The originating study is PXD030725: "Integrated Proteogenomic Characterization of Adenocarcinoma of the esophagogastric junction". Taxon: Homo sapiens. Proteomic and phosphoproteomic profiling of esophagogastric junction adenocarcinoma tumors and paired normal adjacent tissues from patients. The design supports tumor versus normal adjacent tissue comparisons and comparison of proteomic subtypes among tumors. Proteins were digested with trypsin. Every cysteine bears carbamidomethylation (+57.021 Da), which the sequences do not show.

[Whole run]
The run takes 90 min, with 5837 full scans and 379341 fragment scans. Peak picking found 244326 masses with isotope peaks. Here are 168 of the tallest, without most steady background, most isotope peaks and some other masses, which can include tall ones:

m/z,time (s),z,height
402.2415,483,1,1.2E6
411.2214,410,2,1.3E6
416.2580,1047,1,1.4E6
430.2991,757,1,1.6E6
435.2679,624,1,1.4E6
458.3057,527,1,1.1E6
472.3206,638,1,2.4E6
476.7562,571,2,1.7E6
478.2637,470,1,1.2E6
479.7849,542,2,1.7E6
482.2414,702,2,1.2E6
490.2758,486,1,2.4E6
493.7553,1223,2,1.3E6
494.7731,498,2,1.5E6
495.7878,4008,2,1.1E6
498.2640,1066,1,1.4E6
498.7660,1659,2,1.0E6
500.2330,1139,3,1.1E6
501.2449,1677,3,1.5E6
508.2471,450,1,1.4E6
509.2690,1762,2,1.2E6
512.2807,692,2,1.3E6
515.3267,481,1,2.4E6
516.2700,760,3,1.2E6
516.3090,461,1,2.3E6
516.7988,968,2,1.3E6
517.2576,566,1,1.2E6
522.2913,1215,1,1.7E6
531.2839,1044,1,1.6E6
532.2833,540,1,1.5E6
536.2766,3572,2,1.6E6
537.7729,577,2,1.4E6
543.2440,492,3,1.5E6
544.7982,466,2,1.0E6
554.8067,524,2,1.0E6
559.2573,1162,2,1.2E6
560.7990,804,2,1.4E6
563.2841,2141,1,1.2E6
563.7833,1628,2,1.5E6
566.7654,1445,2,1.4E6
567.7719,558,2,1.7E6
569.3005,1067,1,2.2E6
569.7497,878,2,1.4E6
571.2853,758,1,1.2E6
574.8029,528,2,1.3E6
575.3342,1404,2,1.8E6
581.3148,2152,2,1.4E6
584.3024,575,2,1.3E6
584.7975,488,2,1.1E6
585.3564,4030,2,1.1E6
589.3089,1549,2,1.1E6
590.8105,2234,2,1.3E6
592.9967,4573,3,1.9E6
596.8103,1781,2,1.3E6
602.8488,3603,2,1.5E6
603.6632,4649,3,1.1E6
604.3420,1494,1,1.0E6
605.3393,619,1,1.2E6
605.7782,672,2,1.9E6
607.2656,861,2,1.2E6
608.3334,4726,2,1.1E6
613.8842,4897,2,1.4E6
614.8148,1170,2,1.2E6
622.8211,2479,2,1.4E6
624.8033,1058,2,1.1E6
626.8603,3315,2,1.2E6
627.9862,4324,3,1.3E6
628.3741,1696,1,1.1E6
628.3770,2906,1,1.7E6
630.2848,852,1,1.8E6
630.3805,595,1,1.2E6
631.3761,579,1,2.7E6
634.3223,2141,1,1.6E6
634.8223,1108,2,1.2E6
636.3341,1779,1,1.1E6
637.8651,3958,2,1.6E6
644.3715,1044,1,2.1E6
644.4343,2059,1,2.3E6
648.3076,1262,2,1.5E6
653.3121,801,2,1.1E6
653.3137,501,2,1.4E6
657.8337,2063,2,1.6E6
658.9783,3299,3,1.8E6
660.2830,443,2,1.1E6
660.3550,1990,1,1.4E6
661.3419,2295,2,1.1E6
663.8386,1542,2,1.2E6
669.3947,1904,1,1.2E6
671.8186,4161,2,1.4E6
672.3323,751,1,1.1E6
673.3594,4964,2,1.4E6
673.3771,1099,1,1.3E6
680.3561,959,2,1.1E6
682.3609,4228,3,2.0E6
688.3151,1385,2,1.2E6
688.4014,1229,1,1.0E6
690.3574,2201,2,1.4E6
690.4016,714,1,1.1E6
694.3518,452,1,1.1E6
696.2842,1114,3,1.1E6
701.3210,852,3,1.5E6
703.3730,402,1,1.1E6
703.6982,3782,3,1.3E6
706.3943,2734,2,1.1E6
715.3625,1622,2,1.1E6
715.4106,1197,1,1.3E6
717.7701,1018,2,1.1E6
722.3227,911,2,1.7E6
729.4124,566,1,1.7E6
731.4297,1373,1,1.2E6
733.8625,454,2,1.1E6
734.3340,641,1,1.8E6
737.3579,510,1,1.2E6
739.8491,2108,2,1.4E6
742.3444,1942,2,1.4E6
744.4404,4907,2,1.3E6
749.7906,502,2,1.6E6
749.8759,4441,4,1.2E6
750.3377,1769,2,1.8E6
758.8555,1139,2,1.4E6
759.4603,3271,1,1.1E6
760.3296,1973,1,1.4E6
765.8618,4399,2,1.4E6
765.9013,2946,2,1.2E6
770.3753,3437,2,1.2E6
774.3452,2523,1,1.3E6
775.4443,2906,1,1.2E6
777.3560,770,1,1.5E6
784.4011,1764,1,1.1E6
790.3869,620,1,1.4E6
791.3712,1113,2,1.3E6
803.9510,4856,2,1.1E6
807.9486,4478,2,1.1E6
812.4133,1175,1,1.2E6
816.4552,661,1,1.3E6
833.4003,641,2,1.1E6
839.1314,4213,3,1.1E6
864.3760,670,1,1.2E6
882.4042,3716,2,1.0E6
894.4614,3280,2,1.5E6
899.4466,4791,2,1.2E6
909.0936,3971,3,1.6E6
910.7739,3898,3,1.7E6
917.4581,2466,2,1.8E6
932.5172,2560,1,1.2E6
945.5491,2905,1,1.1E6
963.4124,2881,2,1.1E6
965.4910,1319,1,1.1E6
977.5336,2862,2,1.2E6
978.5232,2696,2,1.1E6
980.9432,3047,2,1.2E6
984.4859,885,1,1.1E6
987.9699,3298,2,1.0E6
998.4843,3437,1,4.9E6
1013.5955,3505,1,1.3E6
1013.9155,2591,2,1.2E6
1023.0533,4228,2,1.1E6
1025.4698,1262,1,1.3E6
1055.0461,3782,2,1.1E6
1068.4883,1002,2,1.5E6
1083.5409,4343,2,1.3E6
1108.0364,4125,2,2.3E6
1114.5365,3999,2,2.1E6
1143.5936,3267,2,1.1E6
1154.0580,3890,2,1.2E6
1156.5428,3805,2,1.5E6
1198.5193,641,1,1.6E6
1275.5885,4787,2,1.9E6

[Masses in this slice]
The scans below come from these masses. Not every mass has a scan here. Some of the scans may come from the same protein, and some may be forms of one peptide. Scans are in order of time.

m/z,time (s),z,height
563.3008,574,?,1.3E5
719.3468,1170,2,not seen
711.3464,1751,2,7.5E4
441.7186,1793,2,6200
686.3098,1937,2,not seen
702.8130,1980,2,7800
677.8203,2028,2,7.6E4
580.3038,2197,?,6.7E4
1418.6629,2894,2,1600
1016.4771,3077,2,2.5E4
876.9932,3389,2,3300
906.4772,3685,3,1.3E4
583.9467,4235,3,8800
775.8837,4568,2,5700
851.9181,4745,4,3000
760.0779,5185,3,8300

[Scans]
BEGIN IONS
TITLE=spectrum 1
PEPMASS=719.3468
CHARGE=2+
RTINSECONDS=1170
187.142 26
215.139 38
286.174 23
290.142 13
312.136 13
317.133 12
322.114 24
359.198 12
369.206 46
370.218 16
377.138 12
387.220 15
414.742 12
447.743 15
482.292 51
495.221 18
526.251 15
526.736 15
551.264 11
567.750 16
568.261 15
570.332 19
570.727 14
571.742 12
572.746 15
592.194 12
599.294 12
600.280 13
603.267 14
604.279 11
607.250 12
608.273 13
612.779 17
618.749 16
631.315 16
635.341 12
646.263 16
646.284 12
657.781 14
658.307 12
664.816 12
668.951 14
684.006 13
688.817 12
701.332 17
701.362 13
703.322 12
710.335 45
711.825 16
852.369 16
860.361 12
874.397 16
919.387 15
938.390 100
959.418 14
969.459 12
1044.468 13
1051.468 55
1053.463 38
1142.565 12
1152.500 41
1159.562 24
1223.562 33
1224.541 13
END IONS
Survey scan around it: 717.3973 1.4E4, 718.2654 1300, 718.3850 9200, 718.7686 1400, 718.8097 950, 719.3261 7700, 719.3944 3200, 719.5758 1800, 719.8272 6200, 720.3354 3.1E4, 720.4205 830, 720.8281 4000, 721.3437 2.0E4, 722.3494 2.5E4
Shortlist:
1. TLATLSENNM(+15.99)EAK: 0.90
Source protein: Large ribosomal subunit protein mL46 (MRPL46, Q9H2W6)
Peak annotations: 187.142 a2, 215.139 b2, 286.174 b3, 369.206 b4-H2O, 387.220 b4, 482.292 b5-H2O, 567.750 y10-H2O(2+), 568.261 y10-NH3(2+), 603.267 y11-H2O(2+), 608.273 y5, 710.335 p-H2O(2+), 938.390 y8, 1051.468 y9, 1152.500 y10, 1159.562 y11-CH4SO, 1223.562 y11

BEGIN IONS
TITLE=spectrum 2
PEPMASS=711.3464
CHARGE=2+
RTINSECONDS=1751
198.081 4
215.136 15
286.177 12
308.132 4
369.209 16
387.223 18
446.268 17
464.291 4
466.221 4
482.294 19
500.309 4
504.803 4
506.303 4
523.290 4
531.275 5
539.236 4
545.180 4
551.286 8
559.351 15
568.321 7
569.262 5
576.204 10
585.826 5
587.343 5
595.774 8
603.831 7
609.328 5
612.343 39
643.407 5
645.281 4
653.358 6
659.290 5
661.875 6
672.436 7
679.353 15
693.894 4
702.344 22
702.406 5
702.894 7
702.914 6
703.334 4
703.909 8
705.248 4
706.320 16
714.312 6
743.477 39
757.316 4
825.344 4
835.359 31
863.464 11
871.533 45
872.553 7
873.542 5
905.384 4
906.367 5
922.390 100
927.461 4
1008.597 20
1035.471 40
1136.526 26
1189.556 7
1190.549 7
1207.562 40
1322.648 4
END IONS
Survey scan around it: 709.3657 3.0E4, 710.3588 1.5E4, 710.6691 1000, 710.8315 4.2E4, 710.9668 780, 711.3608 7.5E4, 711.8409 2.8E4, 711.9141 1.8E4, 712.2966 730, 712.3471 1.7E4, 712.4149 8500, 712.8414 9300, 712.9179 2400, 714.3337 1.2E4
Against scan 1, the neutral mass is about 16.00 Da lighter. Shared peaks include that scan's b2, b3 and b4. Moved by the same mass: scan 1's y8 to 922.390, y9 to 1035.471, y11 to 1207.562.
Shortlist:
1. TLATLSENNMEAK: 0.99
Source protein: Large ribosomal subunit protein mL46 (MRPL46, Q9H2W6)
Peak annotations: 215.136 b2, 286.177 b3, 369.209 b4-H2O, 387.223 b4, 482.294 b5-H2O, 500.309 b5, 587.343 b6, 595.774 y11-NH3(2+), 702.344 p-H2O(2+), 706.320 y6, 835.359 y7, 922.390 y8, 1035.471 y9, 1136.526 y10, 1189.556 y11-H2O, 1190.549 y11-NH3, 1207.562 y11

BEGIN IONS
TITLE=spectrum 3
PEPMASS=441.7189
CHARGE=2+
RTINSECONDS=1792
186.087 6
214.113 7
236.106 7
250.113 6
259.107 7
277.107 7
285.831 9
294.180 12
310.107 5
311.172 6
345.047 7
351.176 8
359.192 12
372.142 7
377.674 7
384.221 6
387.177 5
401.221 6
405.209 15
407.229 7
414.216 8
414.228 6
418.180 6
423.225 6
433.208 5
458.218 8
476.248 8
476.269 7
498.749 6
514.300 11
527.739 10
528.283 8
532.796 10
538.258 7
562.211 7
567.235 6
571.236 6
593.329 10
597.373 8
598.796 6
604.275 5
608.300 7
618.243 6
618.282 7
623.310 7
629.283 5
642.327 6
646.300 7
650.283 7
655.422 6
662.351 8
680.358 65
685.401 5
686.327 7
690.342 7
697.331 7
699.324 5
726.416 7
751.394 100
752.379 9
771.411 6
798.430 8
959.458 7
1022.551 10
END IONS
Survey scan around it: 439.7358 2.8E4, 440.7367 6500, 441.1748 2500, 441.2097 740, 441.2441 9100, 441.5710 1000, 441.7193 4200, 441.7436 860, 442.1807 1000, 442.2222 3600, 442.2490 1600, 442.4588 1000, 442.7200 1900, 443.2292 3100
Shortlist:
1. MASGLEFK: 0.99
Source protein: Thromboxane-A synthase (TBXAS1, P24557)
Peak annotations: 294.180 y2, 405.209 y3-H2O, 423.225 y3, 433.208 p-NH3(2+), 593.329 y5, 662.351 y6-H2O, 680.358 y6, 751.394 y7

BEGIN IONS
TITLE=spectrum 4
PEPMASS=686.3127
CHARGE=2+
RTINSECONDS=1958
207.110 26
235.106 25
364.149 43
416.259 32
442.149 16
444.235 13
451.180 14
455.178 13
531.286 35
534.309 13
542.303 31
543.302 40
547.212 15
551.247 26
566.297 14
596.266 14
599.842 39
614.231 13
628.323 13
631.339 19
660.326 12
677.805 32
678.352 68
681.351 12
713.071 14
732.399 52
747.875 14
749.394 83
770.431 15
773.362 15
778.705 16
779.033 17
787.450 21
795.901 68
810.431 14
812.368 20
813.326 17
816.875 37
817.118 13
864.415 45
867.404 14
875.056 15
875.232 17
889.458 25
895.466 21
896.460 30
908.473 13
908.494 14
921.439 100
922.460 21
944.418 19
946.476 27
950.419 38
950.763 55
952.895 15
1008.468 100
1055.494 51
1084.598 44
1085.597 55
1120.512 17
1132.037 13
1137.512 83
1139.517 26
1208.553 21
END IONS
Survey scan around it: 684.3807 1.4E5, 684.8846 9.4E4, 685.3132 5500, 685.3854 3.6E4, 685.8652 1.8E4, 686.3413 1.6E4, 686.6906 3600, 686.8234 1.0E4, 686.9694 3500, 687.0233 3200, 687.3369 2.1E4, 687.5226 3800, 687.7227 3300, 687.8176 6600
Shortlist:
1. YAESGDAFDIQR: 0.99
Source protein: Thromboxane-A synthase (TBXAS1, P24557)
Peak annotations: 207.110 a2, 235.106 b2, 364.149 b3, 416.259 y3, 451.180 b4, 531.286 y4, 596.266 y11-NH3(2+), 678.352 y5, 749.394 y6, 864.415 y7, 921.439 y8, 1008.468 y9, 1137.512 y10, 1208.553 y11

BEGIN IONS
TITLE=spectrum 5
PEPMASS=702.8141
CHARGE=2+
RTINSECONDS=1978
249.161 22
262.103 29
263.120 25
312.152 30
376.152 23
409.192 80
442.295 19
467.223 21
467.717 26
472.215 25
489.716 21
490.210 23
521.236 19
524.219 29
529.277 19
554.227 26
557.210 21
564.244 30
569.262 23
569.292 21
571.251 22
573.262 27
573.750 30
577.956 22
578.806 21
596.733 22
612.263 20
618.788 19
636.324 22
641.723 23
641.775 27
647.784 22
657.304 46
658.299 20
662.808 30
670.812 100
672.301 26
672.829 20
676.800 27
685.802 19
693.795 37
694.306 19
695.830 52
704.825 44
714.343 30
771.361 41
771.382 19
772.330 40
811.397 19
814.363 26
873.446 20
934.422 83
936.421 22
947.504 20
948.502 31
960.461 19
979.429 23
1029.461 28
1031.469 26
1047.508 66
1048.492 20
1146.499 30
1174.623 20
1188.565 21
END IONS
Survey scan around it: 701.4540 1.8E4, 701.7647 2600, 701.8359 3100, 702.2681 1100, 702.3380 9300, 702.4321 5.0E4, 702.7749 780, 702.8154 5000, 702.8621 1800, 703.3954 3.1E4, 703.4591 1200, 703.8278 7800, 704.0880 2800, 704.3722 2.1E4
Shortlist:
1. M(+15.99)LDKEDFTMMK: 0.98
Source protein: Glycogen [starch] synthase, muscle (GYS1, P13807)
Peak annotations: 312.152 b3-CH4SO, 376.152 b3, 409.192 y3, 489.716 b8-H2O(2+), 490.210 b8-NH3(2+), 564.244 b9(2+), 569.292 b5-CH4SO, 657.304 y5, 670.812 p-CH4SO(2+), 693.795 p-H2O(2+), 694.306 p-NH3(2+), 772.330 y6, 1029.461 y8
Probable second peptide in the scan: DGWLYGEHDVSK (2+, m/z 703.32): 472.215 b4, 771.361 y7, 934.422 y8, 1047.508 y9

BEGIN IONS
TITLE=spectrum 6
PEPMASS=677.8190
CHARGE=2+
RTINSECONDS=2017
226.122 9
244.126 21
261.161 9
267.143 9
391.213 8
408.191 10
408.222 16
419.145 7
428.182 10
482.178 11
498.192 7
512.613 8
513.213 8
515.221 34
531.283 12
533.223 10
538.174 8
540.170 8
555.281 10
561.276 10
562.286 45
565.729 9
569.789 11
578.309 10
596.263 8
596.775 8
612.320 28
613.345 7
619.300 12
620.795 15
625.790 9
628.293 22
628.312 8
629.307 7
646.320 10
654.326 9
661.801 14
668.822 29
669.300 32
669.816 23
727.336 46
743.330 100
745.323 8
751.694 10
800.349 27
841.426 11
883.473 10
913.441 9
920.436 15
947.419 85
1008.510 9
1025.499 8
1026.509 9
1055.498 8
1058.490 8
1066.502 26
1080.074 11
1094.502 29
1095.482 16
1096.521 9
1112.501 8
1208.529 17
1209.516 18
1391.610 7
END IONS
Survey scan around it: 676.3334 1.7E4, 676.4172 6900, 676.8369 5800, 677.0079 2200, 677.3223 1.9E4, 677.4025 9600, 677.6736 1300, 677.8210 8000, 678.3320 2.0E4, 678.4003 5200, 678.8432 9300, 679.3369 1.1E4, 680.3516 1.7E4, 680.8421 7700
Shortlist:
1. NRDELN(+0.98)GFFNK: 0.99
Source protein: Thromboxane-A synthase (TBXAS1, P24557)
Peak annotations: 244.126 y2-NH3, 261.161 y2, 408.222 y3, 498.192 b4-NH3, 515.221 b4, 596.263 b10-NH3(2+), 612.320 y5, 620.795 y10(2+), 628.312 b5, 668.822 p-H2O(2+), 669.300 p-NH3(2+), 727.336 y6, 743.330 b6, 800.349 b7, 947.419 b8, 1066.502 y9-H2O, 1094.502 b9, 1208.529 b10

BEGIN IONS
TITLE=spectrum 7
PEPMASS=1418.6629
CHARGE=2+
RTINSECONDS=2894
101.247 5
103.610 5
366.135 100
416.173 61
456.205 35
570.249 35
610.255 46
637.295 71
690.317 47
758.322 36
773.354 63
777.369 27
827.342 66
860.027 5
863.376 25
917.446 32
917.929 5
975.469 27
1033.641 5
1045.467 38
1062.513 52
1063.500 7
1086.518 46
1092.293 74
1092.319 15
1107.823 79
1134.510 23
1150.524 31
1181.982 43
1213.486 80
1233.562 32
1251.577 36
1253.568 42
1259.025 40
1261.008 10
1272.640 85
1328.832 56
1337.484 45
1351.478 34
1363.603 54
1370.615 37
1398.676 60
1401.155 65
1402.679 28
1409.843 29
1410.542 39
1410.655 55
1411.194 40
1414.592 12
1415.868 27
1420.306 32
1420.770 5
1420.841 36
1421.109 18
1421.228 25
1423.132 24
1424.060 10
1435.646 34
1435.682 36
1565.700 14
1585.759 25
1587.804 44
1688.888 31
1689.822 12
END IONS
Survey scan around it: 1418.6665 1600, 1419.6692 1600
Shortlist:
1. NSVDTATSSSLSTPSEPLSPTSSLGEER: 0.90
Source protein: Glycogen [starch] synthase, muscle (GYS1, P13807)
Peak annotations: 416.173 b4, 570.249 b6-H2O, 758.322 b8-H2O, 777.369 y7, 863.376 b9, 975.469 y9, 1045.467 b11-H2O, 1062.513 y10, 1063.500 b11, 1150.524 b12, 1233.562 b13-H2O, 1251.577 b13, 1272.640 y12, 1435.646 b15, 1585.759 y15

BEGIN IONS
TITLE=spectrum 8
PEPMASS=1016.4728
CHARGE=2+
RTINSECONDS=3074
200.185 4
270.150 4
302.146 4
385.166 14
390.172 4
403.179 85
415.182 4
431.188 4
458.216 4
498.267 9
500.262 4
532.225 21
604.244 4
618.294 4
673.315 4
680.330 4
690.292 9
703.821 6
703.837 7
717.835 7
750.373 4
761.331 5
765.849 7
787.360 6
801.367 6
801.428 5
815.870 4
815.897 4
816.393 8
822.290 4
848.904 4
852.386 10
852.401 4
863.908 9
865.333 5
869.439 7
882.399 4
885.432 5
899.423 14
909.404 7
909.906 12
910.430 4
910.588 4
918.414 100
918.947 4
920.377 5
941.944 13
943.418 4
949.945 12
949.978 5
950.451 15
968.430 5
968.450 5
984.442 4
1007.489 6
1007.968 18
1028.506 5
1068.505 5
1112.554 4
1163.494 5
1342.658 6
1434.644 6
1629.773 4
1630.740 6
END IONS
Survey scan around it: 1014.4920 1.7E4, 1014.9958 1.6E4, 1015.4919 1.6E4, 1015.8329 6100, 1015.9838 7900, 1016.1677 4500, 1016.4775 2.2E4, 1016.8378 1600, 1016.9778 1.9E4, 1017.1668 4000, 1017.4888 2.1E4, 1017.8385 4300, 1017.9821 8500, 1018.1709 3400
Shortlist:
1. PVPGFEELKDETSAEPATD: 0.99
Source protein: Protein farnesyltransferase subunit beta (FNTB, P49356)
Peak annotations: 302.146 internal PGF, 385.166 y4-H2O, 403.179 y4, 431.188 internal PGFE, 498.267 b5, 532.225 y5, 673.315 internal PGFEEL, 690.292 y7, 863.908 b16(2+), 869.439 b8, 899.423 b17(2+), 909.404 y17-H2O(2+), 909.906 y17-NH3(2+), 918.414 y17(2+), 920.377 y9, 949.945 b18(2+), 950.451 b18(2+)+i, 1007.968 p-NH3(2+), 1112.554 b10, 1163.494 y11, 1342.658 b12, 1629.773 b15

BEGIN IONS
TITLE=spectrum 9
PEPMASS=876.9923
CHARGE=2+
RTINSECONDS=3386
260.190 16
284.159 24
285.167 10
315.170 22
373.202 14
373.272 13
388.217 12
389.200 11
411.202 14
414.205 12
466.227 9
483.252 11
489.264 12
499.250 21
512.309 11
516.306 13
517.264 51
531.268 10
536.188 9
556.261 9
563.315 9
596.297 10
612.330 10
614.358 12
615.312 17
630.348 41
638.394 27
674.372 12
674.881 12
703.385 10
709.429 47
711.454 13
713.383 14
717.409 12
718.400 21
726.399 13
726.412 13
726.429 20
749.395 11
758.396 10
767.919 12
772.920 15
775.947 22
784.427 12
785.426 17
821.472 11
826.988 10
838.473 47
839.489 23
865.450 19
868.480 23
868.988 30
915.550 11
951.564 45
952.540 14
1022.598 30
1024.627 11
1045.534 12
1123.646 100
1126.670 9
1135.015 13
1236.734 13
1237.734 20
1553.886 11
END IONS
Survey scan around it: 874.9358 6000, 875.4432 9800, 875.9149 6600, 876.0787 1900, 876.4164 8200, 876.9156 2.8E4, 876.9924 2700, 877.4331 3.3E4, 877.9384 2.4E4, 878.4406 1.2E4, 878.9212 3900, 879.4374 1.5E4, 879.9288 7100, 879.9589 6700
Shortlist:
1. TTVSQITAIEAQHLLK: 0.99
Source protein: Glycogen [starch] synthase, muscle (GYS1, P13807)
Peak annotations: 284.159 b3-H2O, 389.200 b4, 489.264 a5, 499.250 b5-H2O, 517.264 b5, 612.330 b6-H2O, 630.348 b6, 638.394 y5, 674.372 y12-NH3(2+), 709.429 y6, 713.383 b7-H2O, 717.409 y13-H2O(2+), 726.412 y13(2+), 775.947 y14(2+), 784.427 b8-H2O, 838.473 y7, 868.480 p-NH3(2+), 868.988 p-NH3(2+)+i, 951.564 y8, 1022.598 y9, 1123.646 y10, 1236.734 y11, 1237.734 y11+i

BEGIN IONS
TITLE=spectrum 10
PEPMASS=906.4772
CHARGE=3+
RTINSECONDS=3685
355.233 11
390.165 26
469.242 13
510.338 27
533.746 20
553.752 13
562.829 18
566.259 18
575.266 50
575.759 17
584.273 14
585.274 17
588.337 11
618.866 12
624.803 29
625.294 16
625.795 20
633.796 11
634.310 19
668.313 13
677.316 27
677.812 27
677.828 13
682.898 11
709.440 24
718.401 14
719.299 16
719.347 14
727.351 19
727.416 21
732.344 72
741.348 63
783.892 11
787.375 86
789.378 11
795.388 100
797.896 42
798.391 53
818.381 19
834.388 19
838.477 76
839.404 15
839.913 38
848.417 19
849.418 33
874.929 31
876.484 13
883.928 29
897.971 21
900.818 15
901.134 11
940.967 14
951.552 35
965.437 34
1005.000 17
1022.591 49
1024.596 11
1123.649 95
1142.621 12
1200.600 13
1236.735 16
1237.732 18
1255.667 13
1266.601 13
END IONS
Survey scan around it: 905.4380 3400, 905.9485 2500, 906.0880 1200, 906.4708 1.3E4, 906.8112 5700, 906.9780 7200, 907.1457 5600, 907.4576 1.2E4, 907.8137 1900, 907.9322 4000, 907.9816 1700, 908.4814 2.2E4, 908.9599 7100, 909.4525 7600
Compared with scan 9, this peptide measures about 964.44 Da heavier. The peaks in common include that scan's y6, y7, y8, y9, y10 and y11.
Shortlist:
1. AAAHCAHVFTTVSQITAIEAQHLLK: 0.99
Source protein: Glycogen [starch] synthase, muscle (GYS1, P13807)
Peak annotations: 510.338 y4, 533.746 b10(2+), 575.266 b11-H2O(2+), 584.273 b11(2+), 618.866 y11(2+), 624.803 b12-H2O(2+), 633.796 b12(2+), 668.313 b13-H2O(2+), 677.316 b13(2+), 682.898 y12(2+), 709.440 y6, 719.299 b7, 732.344 b14-H2O(2+), 741.348 b14(2+), 789.378 b15-NH3(2+), 797.896 b15(2+), 798.391 b15(2+)+i, 818.381 b8, 838.477 y7, 839.404 b16-H2O(2+), 839.913 b16-NH3(2+), 848.417 b16(2+), 874.929 b17-H2O(2+), 883.928 b17(2+), 900.818 p-NH3(3+), 951.552 y8, 965.437 b9, 1005.000 b19(2+), 1022.591 y9, 1123.649 y10, 1236.735 y11, 1237.732 y11+i, 1266.601 b12

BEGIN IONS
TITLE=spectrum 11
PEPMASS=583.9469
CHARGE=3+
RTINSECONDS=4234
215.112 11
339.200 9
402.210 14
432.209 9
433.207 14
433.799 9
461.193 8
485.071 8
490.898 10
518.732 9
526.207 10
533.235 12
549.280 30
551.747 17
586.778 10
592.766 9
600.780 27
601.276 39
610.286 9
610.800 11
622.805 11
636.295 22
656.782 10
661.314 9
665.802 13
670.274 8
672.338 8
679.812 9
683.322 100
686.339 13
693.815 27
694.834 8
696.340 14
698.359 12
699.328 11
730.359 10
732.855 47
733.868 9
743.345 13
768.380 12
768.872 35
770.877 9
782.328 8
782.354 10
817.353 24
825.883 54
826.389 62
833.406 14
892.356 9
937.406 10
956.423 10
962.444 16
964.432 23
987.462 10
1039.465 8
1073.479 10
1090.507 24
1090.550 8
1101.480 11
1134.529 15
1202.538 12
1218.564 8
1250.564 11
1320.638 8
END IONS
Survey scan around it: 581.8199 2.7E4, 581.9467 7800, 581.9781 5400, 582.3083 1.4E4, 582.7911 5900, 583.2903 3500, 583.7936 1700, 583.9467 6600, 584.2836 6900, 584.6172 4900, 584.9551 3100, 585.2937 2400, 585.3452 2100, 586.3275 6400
Shortlist:
1. VDAVFQQEHFFHVF: 0.99
Source protein: Neutrophil collagenase (MMP8, P22894)
Peak annotations: 402.210 y3, 433.207 internal DAVF, 533.235 internal FQQE, 549.280 y4, 592.766 b10-NH3(2+), 600.780 y9-H2O(2+), 601.276 b10(2+), 665.802 b11-H2O(2+), 683.322 y10(2+), 696.340 y5, 732.855 y11(2+), 743.345 b12(2+), 768.380 y12(2+), 825.883 y13(2+), 826.389 y13(2+)+i, 833.406 y6, 962.444 y7, 1073.479 y8-NH3, 1090.507 y8, 1218.564 y9

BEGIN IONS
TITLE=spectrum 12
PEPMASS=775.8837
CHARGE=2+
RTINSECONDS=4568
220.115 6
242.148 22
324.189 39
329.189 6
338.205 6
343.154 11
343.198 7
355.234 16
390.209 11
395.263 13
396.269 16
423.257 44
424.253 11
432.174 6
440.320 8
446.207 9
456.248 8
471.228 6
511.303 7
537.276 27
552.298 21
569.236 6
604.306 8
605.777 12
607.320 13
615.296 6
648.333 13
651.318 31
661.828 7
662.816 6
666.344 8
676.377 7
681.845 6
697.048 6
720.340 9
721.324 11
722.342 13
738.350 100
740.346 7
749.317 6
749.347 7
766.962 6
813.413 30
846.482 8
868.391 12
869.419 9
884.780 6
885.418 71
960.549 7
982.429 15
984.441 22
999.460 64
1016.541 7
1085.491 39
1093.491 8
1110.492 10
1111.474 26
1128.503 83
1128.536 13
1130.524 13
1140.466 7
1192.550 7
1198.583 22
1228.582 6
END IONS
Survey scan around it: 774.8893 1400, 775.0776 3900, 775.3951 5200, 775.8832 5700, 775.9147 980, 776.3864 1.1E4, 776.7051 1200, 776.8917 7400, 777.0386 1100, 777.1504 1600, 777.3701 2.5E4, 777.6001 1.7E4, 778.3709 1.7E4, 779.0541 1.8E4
Shortlist:
1. (-17.03)-QVLVENFSNFTNR: 0.99
Source protein: Thromboxane-A synthase (TBXAS1, P24557)
Peak annotations: 324.189 b3, 390.209 y3, 395.263 a4, 423.257 b4, 537.276 y4, 552.298 b5, 605.777 y10-NH3(2+), 648.333 b6-H2O, 651.318 y5, 661.828 y11-H2O(2+), 666.344 b6, 720.340 y6-H2O, 721.324 y6-NH3, 738.350 y6, 813.413 b7, 868.391 y7-NH3, 885.418 y7, 982.429 y8-NH3, 999.460 y8, 1110.492 y9-H2O, 1111.474 y9-NH3, 1128.503 y9

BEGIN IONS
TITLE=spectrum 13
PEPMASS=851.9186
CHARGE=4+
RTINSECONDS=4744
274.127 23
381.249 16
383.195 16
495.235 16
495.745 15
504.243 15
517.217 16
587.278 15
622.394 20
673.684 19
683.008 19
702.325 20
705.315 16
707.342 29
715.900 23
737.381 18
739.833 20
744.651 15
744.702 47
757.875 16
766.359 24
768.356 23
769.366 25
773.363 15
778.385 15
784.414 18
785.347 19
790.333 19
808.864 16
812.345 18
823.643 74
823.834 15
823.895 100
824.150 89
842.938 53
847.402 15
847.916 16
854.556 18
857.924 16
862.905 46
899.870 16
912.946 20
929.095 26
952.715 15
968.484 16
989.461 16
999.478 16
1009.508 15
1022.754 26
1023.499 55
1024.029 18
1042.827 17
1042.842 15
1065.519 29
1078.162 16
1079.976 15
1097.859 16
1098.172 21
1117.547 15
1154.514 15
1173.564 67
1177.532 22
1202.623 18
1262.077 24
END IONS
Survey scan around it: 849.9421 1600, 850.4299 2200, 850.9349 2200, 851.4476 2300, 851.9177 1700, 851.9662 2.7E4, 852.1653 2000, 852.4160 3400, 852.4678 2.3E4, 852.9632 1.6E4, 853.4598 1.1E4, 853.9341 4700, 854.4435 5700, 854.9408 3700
Shortlist:
1. IPAGAVLEMAVGALHHDPEHWPSPETFNPER: 0.90
Source protein: Thromboxane-A synthase (TBXAS1, P24557)
Peak annotations: 495.235 y8(2+), 587.278 y10(2+), 622.394 b7, 715.900 b15(2+), 739.833 y12-H2O(2+), 744.702 b21(3+), 784.414 b16(2+), 823.643 y30(4+), 823.895 y30(4+)+i, 824.150 y30(4+)+2i, 847.402 p-H2O(4+), 989.461 y8, 1023.499 b20(2+), 1065.519 y29(3+), 1097.859 y30(3+), 1173.564 y10, 1262.077 y22(2+)

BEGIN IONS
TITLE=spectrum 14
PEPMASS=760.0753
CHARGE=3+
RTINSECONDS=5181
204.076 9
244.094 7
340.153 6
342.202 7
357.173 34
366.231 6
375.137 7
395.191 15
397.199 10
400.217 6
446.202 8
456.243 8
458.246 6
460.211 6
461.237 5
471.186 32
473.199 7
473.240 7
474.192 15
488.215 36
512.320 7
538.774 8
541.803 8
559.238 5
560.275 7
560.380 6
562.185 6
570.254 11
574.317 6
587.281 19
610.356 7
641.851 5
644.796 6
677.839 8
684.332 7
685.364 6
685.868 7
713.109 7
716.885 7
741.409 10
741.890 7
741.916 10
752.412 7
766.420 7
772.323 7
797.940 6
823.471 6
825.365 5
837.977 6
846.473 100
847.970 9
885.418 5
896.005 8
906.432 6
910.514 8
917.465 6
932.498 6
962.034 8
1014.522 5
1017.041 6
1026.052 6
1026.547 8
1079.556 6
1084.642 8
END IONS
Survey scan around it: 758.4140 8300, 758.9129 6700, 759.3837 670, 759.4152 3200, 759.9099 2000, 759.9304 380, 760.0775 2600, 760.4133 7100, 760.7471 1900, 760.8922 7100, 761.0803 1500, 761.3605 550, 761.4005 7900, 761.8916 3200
Shortlist:
1. LNEMVPLISQACDLLLAHLK: 0.90
Source protein: Thromboxane-A synthase (TBXAS1, P24557)
Peak annotations: 340.153 b3-NH3, 342.202 internal DLL, 357.173 b3, 400.217 internal ISQA, 471.186 b4-NH3, 488.215 b4, 541.803 y9(2+), 570.254 b5-NH3, 587.281 b5, 610.356 internal PLISQA, 684.332 b6, 741.409 y13(2+), 741.916 y13(2+)+i, 797.940 y14(2+), 837.977 y15-NH3(2+), 846.473 y15(2+), 896.005 y16(2+), 910.514 b8, 1017.041 y18-H2O(2+), 1026.052 y18(2+), 1026.547 y18(2+)+i

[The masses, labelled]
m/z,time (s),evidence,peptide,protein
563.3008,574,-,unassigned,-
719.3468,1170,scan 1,TLATLSENNM(+15.99)EAK,MRPL46
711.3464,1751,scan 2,TLATLSENNMEAK,MRPL46
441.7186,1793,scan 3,MASGLEFK,TBXAS1
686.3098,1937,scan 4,YAESGDAFDIQR,TBXAS1
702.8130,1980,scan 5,M(+15.99)LDKEDFTMMK,GYS1
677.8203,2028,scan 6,NRDELN(+0.98)GFFNK,TBXAS1
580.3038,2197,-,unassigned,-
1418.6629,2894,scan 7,NSVDTATSSSLSTPSEPLSPTSSLGEER,GYS1
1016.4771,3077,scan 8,PVPGFEELKDETSAEPATD,FNTB
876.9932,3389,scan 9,TTVSQITAIEAQHLLK,GYS1
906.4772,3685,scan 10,AAAHCAHVFTTVSQITAIEAQHLLK,GYS1
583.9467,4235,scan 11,VDAVFQQEHFFHVF,MMP8
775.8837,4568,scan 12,(-17.03)-QVLVENFSNFTNR,TBXAS1
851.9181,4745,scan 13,IPAGAVLEMAVGALHHDPEHWPSPETFNPER,TBXAS1
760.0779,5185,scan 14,LNEMVPLISQACDLLLAHLK,TBXAS1

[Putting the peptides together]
- Scans 3, 4, 6, 12, 13 and 14: 6 peptides of Thromboxane-A synthase (TBXAS1, P24557). These scans cover residues 98-118, 148-167, 169-180, 247-257 and 425-455 of its 533 residues.
- Scans 5, 7, 9 and 10: 4 peptides of Glycogen [starch] synthase, muscle (GYS1, P13807). These scans cover residues 247-271, 419-429 and 709-736 of its 737 residues.